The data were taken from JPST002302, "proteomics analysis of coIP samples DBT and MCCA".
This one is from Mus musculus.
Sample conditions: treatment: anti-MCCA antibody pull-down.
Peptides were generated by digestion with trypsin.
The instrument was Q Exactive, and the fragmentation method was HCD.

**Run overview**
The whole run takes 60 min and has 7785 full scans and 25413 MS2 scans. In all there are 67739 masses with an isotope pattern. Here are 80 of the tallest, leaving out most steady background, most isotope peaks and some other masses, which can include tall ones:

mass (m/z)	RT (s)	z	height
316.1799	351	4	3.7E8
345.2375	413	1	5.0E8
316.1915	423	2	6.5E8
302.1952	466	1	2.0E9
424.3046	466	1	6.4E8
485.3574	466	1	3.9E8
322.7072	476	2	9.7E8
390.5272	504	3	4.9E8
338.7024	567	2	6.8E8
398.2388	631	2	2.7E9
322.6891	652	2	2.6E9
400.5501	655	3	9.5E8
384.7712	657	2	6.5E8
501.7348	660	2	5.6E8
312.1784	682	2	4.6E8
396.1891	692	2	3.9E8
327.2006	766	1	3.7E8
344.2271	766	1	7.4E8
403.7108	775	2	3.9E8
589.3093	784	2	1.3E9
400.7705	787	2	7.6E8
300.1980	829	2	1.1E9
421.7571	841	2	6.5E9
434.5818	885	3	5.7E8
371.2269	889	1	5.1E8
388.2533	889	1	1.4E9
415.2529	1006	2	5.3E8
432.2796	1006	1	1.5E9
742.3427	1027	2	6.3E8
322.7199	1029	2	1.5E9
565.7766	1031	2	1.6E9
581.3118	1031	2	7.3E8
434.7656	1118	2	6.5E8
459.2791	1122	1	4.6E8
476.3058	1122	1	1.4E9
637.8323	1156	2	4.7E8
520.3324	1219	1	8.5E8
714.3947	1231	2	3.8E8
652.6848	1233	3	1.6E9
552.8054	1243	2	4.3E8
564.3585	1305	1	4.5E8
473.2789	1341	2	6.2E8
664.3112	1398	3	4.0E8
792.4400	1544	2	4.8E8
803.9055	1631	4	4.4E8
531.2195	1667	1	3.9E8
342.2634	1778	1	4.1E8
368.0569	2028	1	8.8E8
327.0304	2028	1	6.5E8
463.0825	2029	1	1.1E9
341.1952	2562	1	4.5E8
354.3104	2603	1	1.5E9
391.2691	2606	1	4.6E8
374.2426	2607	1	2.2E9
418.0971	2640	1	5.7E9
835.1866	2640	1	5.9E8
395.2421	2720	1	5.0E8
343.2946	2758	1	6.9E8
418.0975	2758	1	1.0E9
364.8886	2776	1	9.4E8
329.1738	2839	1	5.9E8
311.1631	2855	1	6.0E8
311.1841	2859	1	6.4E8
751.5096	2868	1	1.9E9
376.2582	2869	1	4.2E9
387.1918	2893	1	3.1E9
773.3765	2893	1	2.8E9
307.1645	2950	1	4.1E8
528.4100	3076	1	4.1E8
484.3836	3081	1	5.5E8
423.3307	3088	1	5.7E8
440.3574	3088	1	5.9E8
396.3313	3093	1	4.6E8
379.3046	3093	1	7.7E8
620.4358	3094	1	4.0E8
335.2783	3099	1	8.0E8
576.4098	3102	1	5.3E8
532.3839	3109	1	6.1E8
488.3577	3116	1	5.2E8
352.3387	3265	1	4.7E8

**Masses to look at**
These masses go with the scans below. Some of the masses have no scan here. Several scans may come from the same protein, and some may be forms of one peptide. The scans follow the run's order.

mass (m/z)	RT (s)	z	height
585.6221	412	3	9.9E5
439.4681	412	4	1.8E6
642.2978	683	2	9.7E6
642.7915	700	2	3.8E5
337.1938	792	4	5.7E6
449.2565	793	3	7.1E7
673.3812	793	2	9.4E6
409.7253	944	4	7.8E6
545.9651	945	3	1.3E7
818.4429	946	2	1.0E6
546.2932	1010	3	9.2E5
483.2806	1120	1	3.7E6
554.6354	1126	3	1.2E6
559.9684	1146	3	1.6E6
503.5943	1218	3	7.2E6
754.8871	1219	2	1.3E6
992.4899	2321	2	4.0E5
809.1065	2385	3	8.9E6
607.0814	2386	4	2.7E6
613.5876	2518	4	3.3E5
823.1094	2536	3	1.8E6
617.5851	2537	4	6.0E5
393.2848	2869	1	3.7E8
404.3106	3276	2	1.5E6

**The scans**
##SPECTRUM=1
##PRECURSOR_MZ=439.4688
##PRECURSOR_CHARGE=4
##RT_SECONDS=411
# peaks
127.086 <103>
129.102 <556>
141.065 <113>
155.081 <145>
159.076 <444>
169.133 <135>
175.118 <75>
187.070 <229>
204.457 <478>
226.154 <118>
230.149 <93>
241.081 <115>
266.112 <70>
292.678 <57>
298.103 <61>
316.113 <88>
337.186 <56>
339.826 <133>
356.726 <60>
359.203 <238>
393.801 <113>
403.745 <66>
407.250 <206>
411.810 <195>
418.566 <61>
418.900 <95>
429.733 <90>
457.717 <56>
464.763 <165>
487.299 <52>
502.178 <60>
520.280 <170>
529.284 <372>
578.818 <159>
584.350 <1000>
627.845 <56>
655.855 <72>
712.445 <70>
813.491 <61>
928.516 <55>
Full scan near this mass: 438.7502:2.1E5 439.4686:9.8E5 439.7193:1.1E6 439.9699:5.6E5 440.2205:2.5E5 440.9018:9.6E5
Proposed sequence: DAEEGPVEDTKPKPSR (99%)
Protein: Troponin T, cardiac muscle (Tnnt2, P50752)
Annotation:
- y5, 584.350
- a2, 159.076
- y9(2+), 529.284
- y3, 359.203
- b2, 187.070
- y7(2+), 407.250
- y9-H2O(2+), 520.280
- y8(2+), 464.763
- y10(2+), 578.818
- GP internal, 155.081
- KP internal, 226.154
- GP-CO internal, 127.086
- y11(3+) isotope, 418.900
- TK internal, 230.149
- b3, 316.113
- y1, 175.118
- y12(2+), 655.855
- y6, 712.445
- y11(3+), 418.566
- y7, 813.491
- b3-H2O, 298.103
- y6(2+), 356.726
- b5, 502.178
- y5(2+), 292.678
- y8, 928.516
- y4, 487.299

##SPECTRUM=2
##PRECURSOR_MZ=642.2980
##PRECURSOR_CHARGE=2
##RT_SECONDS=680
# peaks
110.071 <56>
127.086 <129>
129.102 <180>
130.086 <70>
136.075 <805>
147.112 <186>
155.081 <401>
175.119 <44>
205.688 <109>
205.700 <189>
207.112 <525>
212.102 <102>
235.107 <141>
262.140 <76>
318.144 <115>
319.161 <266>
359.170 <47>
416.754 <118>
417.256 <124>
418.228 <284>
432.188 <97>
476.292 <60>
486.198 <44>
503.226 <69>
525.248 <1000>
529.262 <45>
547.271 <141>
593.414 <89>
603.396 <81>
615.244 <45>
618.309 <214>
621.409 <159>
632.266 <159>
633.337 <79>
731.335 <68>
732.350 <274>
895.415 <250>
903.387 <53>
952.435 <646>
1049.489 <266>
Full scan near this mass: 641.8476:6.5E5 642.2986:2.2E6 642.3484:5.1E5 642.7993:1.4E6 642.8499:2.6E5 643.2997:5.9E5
Proposed sequence: YAPGYNAEVGDK (99%)
Protein: NADH dehydrogenase [ubiquinone] 1 alpha subcomplex subunit 10, mitochondrial (Ndufa10, Q99LC3)
Annotation:
- y10(2+), 525.248
- imm Y, 136.075
- y9, 952.435
- a2, 207.112
- PG internal, 155.081
- y4, 418.228
- y7, 732.350
- y10, 1049.489
- y3, 319.161
- y8, 895.415
- y6, 618.309
- y1, 147.112
- y1-H2O, 129.102
- PGYNAE internal, 632.266
- y5, 547.271
- b2, 235.107
- PG-CO internal, 127.086
- PGY internal, 318.144
- PGYN internal, 432.188
- y2, 262.140
- y1-NH3, 130.086
- PGYNA internal, 503.226
- y5-H2O, 529.262

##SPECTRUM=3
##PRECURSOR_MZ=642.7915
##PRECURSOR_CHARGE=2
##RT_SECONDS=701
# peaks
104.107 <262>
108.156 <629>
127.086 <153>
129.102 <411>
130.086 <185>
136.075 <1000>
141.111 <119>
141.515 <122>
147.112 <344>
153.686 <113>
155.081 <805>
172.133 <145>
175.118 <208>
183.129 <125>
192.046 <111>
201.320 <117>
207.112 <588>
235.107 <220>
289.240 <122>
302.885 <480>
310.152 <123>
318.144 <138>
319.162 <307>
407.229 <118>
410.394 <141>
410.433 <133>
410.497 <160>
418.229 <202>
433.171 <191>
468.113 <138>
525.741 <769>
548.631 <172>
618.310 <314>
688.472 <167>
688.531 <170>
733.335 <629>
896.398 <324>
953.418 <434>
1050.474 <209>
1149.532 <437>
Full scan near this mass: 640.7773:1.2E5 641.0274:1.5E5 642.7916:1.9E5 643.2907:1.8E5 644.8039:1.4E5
Compared with scan 2, this peptide measures about 0.99 Da heavier. Recurring here: scan 2's b2, y1, y3, y4 and y6. Shifted by that mass, divided by the ion's charge: scan 2's y7 to 733.335, y8 to 896.398, y9 to 953.418, y10 to 1050.474, y10(2+) to 525.741.
Proposed sequence: YAPGYN(deam)AEVGDK (99%)
Protein: NADH dehydrogenase [ubiquinone] 1 alpha subcomplex subunit 10, mitochondrial (Ndufa10, Q99LC3)
Annotation:
- imm Y, 136.075
- PG internal, 155.081
- y10(2+), 525.741
- y7, 733.335
- a2, 207.112
- y9, 953.418
- y1-H2O, 129.102
- y1, 147.112
- y8, 896.398
- y6, 618.310
- y3, 319.162
- b2, 235.107
- y10, 1050.474
- y4, 418.229
- PGYN(deam) internal, 433.171
- y1-NH3, 130.086
- PG-CO internal, 127.086
- PGY internal, 318.144

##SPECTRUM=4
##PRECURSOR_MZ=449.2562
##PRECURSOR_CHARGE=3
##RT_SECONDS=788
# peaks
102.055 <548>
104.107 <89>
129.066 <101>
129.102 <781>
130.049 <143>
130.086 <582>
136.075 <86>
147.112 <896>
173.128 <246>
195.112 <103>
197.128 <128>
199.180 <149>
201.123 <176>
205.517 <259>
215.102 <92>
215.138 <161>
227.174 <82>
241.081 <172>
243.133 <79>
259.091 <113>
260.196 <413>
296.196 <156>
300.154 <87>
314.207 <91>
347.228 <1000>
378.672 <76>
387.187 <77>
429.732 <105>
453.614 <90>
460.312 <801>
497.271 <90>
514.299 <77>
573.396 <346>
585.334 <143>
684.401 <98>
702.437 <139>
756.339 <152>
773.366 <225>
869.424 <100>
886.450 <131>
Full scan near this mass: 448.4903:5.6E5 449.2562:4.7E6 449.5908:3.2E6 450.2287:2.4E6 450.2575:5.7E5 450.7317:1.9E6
Proposed sequence: KKEEEELISLK (99%)
Protein: Troponin T, cardiac muscle (Tnnt2, P50752)
Annotation:
- y3, 347.228
- y1, 147.112
- y4, 460.312
- b2(2+), 129.102
- y1-NH3, 130.086
- imm E, 102.055
- y2, 260.196
- y5, 573.396
- IS-CO internal, 173.128
- b6, 773.366
- IS internal, 201.123
- EE-H2O internal, 241.081
- EL-CO internal, 215.138
- LIS-H2O internal, 296.196
- b6-NH3, 756.339
- LI-CO internal, 199.180
- y6, 702.437
- b7, 886.450
- EE internal, 259.091
- b7-NH3, 869.424
- LIS internal, 314.207
- b4-H2O, 497.271
- LI internal, 227.174
- EL internal, 243.133
- b6(2+), 387.187
- b6-NH3(2+), 378.672

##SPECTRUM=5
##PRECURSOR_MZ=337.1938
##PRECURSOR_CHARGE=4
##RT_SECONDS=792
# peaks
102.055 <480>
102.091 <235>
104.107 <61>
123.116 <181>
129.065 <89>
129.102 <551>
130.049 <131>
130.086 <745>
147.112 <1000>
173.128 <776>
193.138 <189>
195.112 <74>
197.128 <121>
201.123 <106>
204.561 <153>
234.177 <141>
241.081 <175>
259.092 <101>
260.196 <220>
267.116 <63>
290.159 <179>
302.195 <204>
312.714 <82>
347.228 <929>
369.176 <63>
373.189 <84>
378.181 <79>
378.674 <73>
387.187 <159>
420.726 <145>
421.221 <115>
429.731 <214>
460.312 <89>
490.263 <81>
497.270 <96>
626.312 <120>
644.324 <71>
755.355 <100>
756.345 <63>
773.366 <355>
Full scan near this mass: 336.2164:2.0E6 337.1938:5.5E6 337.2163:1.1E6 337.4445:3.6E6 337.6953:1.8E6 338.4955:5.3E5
The same neutral mass as scan 4, in a different charge state and at about the same time. Recurring here: scan 4's b2(2+), b6, b6(2+), y1, y2, y3 and y4.
Proposed sequence: KKEEEELISLK (99%)
Protein: Troponin T, cardiac muscle (Tnnt2, P50752)
Annotation:
- y1, 147.112
- y3, 347.228
- IS-CO internal, 173.128
- y1-NH3, 130.086
- b2(2+), 129.102
- imm E, 102.055
- b6, 773.366
- y2, 260.196
- EE-H2O internal, 241.081
- b6(2+), 387.187
- b5-H2O, 626.312
- IS internal, 201.123
- EE internal, 259.092
- b6-H2O, 755.355
- b4-H2O, 497.270
- y4, 460.312
- b6-H2O(2+), 378.181
- b6-NH3(2+), 378.674
- b5, 644.324
- b6-NH3, 756.345

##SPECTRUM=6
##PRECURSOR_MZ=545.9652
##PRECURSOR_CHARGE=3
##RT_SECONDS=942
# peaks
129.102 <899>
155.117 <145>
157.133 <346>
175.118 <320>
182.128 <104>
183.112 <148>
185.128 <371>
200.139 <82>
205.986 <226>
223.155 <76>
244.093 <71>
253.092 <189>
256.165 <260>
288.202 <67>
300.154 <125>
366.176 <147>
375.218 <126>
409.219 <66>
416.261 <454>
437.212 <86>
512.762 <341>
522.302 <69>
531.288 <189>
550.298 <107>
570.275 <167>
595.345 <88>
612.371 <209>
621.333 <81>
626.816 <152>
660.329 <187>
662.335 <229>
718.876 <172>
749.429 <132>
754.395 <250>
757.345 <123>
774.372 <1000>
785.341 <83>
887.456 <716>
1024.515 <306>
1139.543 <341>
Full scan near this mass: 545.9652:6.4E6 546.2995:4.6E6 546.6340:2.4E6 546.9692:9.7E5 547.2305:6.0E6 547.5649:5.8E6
Proposed sequence: KALAIDHLNEDQLR (99%)
Protein: Troponin T, cardiac muscle (Tnnt2, P50752)
Annotation:
- y6, 774.372
- y7, 887.456
- y3, 416.261
- AL internal, 185.128
- AL-CO internal, 157.133
- y8(2+), 512.762
- y9, 1139.543
- y1, 175.118
- y8, 1024.515
- ALA internal, 256.165
- y13(2+), 754.395
- y11(2+), 662.335
- b6, 612.371
- DH internal, 253.092
- y4, 531.288
- y5, 660.329
- y12(2+), 718.876
- y9(2+), 570.275
- y10(2+), 626.816
- b2-NH3, 183.112
- IDH internal, 366.176
- b7, 749.429
- b7(2+), 375.218
- AID internal, 300.154
- y6-NH3, 757.345
- b2-H2O, 182.128
- b6-NH3, 595.345
- AIDH internal, 437.212
- b2, 200.139
- NE internal, 244.093
- y2, 288.202

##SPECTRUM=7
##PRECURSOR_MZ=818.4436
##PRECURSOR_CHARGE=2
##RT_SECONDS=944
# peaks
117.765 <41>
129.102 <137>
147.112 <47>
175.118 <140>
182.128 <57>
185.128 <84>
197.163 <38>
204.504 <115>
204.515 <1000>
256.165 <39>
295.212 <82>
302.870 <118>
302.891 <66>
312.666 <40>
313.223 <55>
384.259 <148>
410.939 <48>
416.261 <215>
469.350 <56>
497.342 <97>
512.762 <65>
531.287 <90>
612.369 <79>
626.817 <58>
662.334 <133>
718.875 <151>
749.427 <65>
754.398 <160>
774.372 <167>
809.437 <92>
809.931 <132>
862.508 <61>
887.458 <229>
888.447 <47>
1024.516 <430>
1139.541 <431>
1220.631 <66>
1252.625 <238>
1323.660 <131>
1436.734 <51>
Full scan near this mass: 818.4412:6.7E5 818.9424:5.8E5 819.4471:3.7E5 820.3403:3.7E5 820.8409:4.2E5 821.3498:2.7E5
Same neutral mass as scan 6, in a different charge state and at about the same time. Shared peaks include scan 6's y7, y8, y8(2+), y9, y10(2+), y11(2+), y12(2+) and y13(2+).
Proposed sequence: KALAIDHLNEDQLR (99%)
Protein: Troponin T, cardiac muscle (Tnnt2, P50752)
Annotation:
- y9, 1139.541
- y8, 1024.516
- y10, 1252.625
- y7, 887.458
- y3, 416.261
- y6, 774.372
- y13(2+), 754.398
- y12(2+), 718.875
- b4, 384.259
- y1, 175.118
- y11(2+), 662.334
- precursor-NH3(2+), 809.931
- y11, 1323.660
- b5, 497.342
- precursor-H2O(2+), 809.437
- y4, 531.287
- AL internal, 185.128
- b3-H2O, 295.212
- b6, 612.369
- b11, 1220.631
- y8(2+), 512.762
- b7, 749.427
- b8, 862.508
- y10(2+), 626.817
- b2-H2O, 182.128
- a5, 469.350
- b3, 313.223
- y12, 1436.734
- ALA internal, 256.165

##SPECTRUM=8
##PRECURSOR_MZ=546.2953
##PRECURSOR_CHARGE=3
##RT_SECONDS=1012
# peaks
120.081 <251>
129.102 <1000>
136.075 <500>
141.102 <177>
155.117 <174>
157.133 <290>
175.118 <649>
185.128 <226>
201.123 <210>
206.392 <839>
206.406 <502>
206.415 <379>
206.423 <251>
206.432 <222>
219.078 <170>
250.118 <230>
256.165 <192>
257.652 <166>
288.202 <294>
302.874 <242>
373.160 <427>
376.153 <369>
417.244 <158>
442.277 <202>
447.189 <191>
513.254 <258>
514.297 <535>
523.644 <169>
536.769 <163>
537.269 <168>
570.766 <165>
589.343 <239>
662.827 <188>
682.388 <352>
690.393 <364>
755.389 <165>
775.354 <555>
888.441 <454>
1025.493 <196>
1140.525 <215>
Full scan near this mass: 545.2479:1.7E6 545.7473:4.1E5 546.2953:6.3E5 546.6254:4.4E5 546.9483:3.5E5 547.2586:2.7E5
Relative to scan 6, the neutral mass is about 0.99 Da heavier. Shared peaks include that scan's y1 and y2. Moved by the same mass, divided by the ion's charge: that scan's y3 to 417.244, y6 to 775.354, y7 to 888.441, y8 to 1025.493, y8(2+) to 513.254.
Proposed sequence: KALAIDHLNEDQ(deam)LR (98%)
Protein: Troponin T, cardiac muscle (Tnnt2, P50752)
Annotation:
- y1, 175.118
- y6, 775.354
- y7, 888.441
- y2, 288.202
- y8(2+), 513.254
- y9, 1140.525
- y8, 1025.493
- ALA internal, 256.165
- y11(2+), 662.827
- y9(2+), 570.766
- y3, 417.244

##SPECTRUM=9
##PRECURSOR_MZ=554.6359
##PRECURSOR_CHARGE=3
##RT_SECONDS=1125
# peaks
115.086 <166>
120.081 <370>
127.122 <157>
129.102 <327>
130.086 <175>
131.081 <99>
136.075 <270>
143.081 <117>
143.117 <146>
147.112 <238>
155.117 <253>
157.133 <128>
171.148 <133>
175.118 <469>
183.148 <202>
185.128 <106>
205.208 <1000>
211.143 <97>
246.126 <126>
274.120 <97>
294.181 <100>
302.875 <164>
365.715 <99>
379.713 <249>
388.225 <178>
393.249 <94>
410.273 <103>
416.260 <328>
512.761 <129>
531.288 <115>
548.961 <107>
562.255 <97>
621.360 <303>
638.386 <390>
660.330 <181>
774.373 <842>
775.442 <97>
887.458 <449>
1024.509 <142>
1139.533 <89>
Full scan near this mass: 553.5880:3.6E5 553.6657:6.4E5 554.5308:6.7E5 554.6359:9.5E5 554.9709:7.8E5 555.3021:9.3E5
Compared with scan 6, this peptide measures about 26.01 Da heavier. Shared peaks include scan 6's y3, y4, y5, y6, y7, y8, y8(2+) and y9. Moved by the same mass, divided by the ion's charge: scan 6's b6 to 638.386, b7 to 775.442, b7(2+) to 388.225.
Proposed sequence: (+26)-KALAIDHLNEDQLR (85%)
Protein: Troponin T, cardiac muscle (Tnnt2, P50752)
Annotation:
- y6, 774.373
- y1, 175.118
- y7, 887.458
- b6, 638.386
- y3, 416.260
- b6-NH3, 621.360
- b1, 155.117
- b7-NH3(2+), 379.713
- y5, 660.330
- b7(2+), 388.225
- a1, 127.122
- y8, 1024.509
- y8(2+), 512.761
- AL-CO internal, 157.133
- y4, 531.288
- precursor-NH3(3+), 548.961
- AL internal, 185.128
- b4, 410.273
- b7, 775.442
- b4-NH3, 393.249
- y9, 1139.533

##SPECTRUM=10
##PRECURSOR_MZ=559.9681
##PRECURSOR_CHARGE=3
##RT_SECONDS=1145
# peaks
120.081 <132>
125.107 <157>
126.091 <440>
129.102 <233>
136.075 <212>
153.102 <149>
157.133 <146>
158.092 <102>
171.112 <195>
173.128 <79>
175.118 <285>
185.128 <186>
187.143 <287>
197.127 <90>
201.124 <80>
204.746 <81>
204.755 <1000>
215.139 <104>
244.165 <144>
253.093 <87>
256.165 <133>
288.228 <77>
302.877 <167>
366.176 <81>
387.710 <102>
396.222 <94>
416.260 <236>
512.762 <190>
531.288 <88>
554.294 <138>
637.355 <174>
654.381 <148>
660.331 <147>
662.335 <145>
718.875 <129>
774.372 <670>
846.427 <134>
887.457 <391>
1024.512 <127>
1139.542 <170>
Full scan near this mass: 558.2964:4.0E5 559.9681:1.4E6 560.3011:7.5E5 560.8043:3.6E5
Compared with scan 6, this peptide measures about 42.01 Da heavier. Shared peaks include that scan's y5, y6, y7, y8, y8(2+), y9, y11(2+) and y12(2+). Moved by the same mass, divided by the ion's charge: scan 6's b6 to 654.381, b7(2+) to 396.222.
Proposed sequence: (ac)-KALAIDHLNEDQLR (85%)
Protein: Troponin T, cardiac muscle (Tnnt2, P50752)
Annotation:
- y6, 774.372
- y7, 887.457
- y1, 175.118
- y3, 416.260
- b1, 171.112
- y8(2+), 512.762
- AL internal, 185.128
- b6-NH3, 637.355
- y9, 1139.542
- b6, 654.381
- y5, 660.331
- AL-CO internal, 157.133
- y11(2+), 662.335
- precursor-NH3(3+), 554.294
- ALA internal, 256.165
- y12(2+), 718.875
- y8, 1024.512
- y1-NH3, 158.092
- b7-NH3(2+), 387.710
- b7(2+), 396.222
- y4, 531.288
- DH internal, 253.093
- IDH internal, 366.176

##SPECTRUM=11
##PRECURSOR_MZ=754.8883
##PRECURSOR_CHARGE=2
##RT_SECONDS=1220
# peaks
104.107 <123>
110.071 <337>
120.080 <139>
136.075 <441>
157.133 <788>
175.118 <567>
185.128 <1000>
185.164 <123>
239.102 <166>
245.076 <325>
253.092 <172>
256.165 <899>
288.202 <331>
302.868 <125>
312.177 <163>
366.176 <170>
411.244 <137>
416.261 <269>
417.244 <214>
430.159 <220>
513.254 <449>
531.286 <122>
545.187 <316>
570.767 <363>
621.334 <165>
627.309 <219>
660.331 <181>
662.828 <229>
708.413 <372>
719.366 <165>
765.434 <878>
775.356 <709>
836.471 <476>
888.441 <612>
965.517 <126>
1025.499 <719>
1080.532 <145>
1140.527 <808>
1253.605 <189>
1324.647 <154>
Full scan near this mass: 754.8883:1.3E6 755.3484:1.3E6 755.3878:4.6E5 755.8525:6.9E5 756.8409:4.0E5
Against scan 8, the neutral mass is about 128.10 Da lighter. Shared peaks include that scan's y2, y6, y7, y8, y8(2+), y9, y9(2+) and y11(2+).
Proposed sequence: ALAIDHLN(deam)EDQLR (98%)
Protein: Troponin T, cardiac muscle (Tnnt2, P50752)
Annotation:
- b2, 185.128
- b3, 256.165
- y9, 1140.527
- a2, 157.133
- y8, 1025.499
- y6, 775.356
- y7, 888.441
- y1, 175.118
- y8(2+), 513.254
- y9(2+), 570.767
- imm H, 110.071
- y2, 288.202
- N(deam)E internal, 245.076
- y3, 416.261
- y11(2+), 662.828
- y10(2+), 627.309
- y10, 1253.605
- y5, 660.331
- DH internal, 253.092
- IDH internal, 366.176
- b6, 621.334
- y12(2+), 719.366
- y11, 1324.647
- y4, 531.286

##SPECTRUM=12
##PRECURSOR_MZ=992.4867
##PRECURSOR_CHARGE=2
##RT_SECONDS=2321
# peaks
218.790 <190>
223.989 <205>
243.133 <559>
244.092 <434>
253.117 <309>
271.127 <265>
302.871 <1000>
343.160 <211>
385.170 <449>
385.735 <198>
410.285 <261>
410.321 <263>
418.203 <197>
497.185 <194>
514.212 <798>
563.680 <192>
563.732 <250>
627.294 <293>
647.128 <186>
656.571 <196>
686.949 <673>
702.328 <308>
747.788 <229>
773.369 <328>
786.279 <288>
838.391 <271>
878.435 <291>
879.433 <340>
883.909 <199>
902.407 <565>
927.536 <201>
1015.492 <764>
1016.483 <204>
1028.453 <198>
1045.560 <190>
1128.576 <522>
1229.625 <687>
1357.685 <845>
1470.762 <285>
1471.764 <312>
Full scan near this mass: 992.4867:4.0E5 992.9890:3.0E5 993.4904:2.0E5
Proposed sequence: (ac)-DLNELQTLIEAHFENR (40%)
Protein: Troponin T, cardiac muscle (Tnnt2, P50752), if the peptide is right
Annotation:
- y11, 1357.685
- b4, 514.212
- y8, 1015.492
- y10, 1229.625
- y7, 902.407
- a2, 243.133
- y9, 1128.576
- b3, 385.170
- NE internal, 244.092
- y6, 773.369
- y12 isotope, 1471.764
- b2-H2O, 253.117
- y5, 702.328
- b5, 627.294
- y12, 1470.762
- b7-H2O, 838.391
- b2, 271.127
- y3, 418.203
- b4-NH3, 497.185

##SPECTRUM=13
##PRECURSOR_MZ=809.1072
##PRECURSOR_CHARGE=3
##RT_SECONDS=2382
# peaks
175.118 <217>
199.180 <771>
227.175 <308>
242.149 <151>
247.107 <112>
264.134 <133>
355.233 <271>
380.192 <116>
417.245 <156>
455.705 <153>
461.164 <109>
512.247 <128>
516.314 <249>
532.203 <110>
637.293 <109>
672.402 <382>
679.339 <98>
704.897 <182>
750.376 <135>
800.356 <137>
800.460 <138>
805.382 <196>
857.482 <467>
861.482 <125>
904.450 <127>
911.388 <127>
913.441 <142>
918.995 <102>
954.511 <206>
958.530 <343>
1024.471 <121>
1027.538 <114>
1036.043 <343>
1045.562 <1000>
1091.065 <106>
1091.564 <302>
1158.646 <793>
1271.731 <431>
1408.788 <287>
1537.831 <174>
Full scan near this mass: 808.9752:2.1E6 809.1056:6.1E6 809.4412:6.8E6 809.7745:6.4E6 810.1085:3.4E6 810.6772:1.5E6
Proposed sequence: LLQYADALEHLLSTGQGVVLER (99%)
Protein: NADH dehydrogenase [ubiquinone] 1 alpha subcomplex subunit 10, mitochondrial (Ndufa10, Q99LC3)
Annotation:
- y10, 1045.562
- y11, 1158.646
- a2, 199.180
- y8, 857.482
- y12, 1271.731
- y6, 672.402
- y9, 958.530
- y19(2+), 1036.043
- b2, 227.175
- y20-NH3(2+), 1091.564
- y13, 1408.788
- b3, 355.233
- y4, 516.314
- y1, 175.118
- y18(2+), 954.511
- y13(2+), 704.897
- y14, 1537.831
- y3, 417.245
- LQ internal, 242.149
- y7, 800.460
- y16(2+), 861.482
- LEH internal, 380.192
- y20-H2O(2+), 1091.065
- y17(2+), 918.995

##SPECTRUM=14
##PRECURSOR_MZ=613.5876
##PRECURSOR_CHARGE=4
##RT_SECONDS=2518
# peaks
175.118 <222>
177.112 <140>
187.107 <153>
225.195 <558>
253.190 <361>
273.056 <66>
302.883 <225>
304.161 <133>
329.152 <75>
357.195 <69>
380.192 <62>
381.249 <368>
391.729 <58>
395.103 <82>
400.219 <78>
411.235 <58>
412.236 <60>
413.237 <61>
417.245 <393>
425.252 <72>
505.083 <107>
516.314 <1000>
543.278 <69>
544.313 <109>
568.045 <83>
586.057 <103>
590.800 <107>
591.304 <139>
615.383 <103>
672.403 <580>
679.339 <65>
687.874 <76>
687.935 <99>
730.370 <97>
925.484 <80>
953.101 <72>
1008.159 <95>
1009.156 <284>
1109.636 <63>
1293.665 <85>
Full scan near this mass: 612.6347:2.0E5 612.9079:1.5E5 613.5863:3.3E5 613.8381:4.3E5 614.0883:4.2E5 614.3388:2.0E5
Against scan 13, the neutral mass is about 26.02 Da heavier. The peaks in common include that scan's y1, y3, y4 and y6. Shifted by that mass: that scan's b2 to 253.190, b3 to 381.249.
Proposed sequence: (+26)-LLQYADALEHLLSTGQGVVLER (90%)
Protein: NADH dehydrogenase [ubiquinone] 1 alpha subcomplex subunit 10, mitochondrial (Ndufa10, Q99LC3)
Annotation:
- y4, 516.314
- y6, 672.403
- a2, 225.195
- y3, 417.245
- b3, 381.249
- b2, 253.190
- y1, 175.118
- b10(2+) isotope, 591.304
- y2, 304.161
- b4, 544.313
- b10(2+), 590.800
- y5, 615.383
- b6, 730.370
- y3-NH3, 400.219
- LEH internal, 380.192
- y7-H2O(2+), 391.729

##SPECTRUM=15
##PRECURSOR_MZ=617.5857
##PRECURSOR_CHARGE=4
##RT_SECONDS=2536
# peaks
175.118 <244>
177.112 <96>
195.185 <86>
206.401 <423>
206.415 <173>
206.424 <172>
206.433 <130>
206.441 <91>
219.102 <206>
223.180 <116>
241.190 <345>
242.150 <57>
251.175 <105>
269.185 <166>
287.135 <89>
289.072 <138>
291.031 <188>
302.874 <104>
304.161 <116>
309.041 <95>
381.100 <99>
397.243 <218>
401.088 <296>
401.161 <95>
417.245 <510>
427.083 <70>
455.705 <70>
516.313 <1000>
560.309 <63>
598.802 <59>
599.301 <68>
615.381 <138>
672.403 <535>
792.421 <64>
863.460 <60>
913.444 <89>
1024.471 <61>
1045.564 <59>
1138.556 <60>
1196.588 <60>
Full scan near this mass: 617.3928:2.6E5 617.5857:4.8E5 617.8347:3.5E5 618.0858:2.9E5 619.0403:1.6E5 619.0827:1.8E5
Against scan 13, this peptide measures about 42.01 Da heavier. Recurring here: that scan's y1, y3, y4, y6 and y10. Moved by the same mass: that scan's b2 to 269.185, b3 to 397.243.
Proposed sequence: (ac)-LLQYADALEHLLSTGQGVVLER (85%)
Protein: NADH dehydrogenase [ubiquinone] 1 alpha subcomplex subunit 10, mitochondrial (Ndufa10, Q99LC3)
Annotation:
- y4, 516.313
- y6, 672.403
- y3, 417.245
- a2, 241.190
- y1, 175.118
- b3, 397.243
- b2, 269.185
- y5, 615.381
- y2, 304.161
- b2-H2O, 251.175
- y2-NH3, 287.135
- b10(2+) isotope, 599.301
- b4, 560.309
- b10, 1196.588
- y10, 1045.564
- b10(2+), 598.802
- LQ internal, 242.150

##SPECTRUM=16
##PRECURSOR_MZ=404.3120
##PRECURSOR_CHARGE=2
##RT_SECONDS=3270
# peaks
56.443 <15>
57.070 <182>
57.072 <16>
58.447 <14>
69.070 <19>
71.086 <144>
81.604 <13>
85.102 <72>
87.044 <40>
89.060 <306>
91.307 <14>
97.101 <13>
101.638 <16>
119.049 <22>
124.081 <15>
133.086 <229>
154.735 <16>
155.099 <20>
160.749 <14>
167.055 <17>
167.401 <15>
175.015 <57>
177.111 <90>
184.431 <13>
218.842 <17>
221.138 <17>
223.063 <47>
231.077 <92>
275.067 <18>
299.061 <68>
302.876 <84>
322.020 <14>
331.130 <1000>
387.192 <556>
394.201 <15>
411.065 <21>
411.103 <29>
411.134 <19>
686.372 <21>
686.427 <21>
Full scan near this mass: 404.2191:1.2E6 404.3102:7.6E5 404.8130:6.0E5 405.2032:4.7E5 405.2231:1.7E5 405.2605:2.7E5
Proposed sequence: no confident match

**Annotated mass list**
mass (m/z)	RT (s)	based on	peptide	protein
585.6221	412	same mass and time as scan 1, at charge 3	DAEEGPVEDTKPKPSR	Tnnt2
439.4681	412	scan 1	DAEEGPVEDTKPKPSR	Tnnt2
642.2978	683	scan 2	YAPGYNAEVGDK	Ndufa10
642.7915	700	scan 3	YAPGYN(deam)AEVGDK	Ndufa10
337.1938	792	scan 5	KKEEEELISLK	Tnnt2
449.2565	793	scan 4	KKEEEELISLK	Tnnt2
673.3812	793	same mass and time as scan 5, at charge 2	KKEEEELISLK	Tnnt2
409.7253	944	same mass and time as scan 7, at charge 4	KALAIDHLNEDQLR	Tnnt2
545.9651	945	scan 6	KALAIDHLNEDQLR	Tnnt2
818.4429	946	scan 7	KALAIDHLNEDQLR	Tnnt2
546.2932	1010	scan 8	KALAIDHLNEDQ(deam)LR	Tnnt2
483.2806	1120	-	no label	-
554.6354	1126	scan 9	(+26)-KALAIDHLNEDQLR	Tnnt2
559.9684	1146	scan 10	(ac)-KALAIDHLNEDQLR	Tnnt2
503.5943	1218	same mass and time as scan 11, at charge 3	ALAIDHLN(deam)EDQLR	Tnnt2
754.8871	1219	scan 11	ALAIDHLN(deam)EDQLR	Tnnt2
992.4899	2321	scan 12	(ac)-DLNELQTLIEAHFENR (only a guess)	Tnnt2, if the peptide is right
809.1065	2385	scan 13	LLQYADALEHLLSTGQGVVLER	Ndufa10
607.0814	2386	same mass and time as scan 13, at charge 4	LLQYADALEHLLSTGQGVVLER	Ndufa10
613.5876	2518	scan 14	(+26)-LLQYADALEHLLSTGQGVVLER	Ndufa10
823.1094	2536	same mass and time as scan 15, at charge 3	(ac)-LLQYADALEHLLSTGQGVVLER	Ndufa10
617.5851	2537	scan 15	(ac)-LLQYADALEHLLSTGQGVVLER	Ndufa10
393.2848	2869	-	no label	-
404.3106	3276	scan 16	no label	-

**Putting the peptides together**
- Scans 1, 4, 5, 6, 7, 8, 9, 10 and 11: 4 peptides of Troponin T, cardiac muscle (Tnnt2, P50752). These scans cover residues 66-81, 127-137 and 230-243 of its 301 residues. Scan 12 may belong here too.
- Scans 2, 3, 13, 14 and 15: 2 peptides of NADH dehydrogenase [ubiquinone] 1 alpha subcomplex subunit 10, mitochondrial (Ndufa10, Q99LC3). These scans cover residues 140-161 and 339-350 of its 355 residues.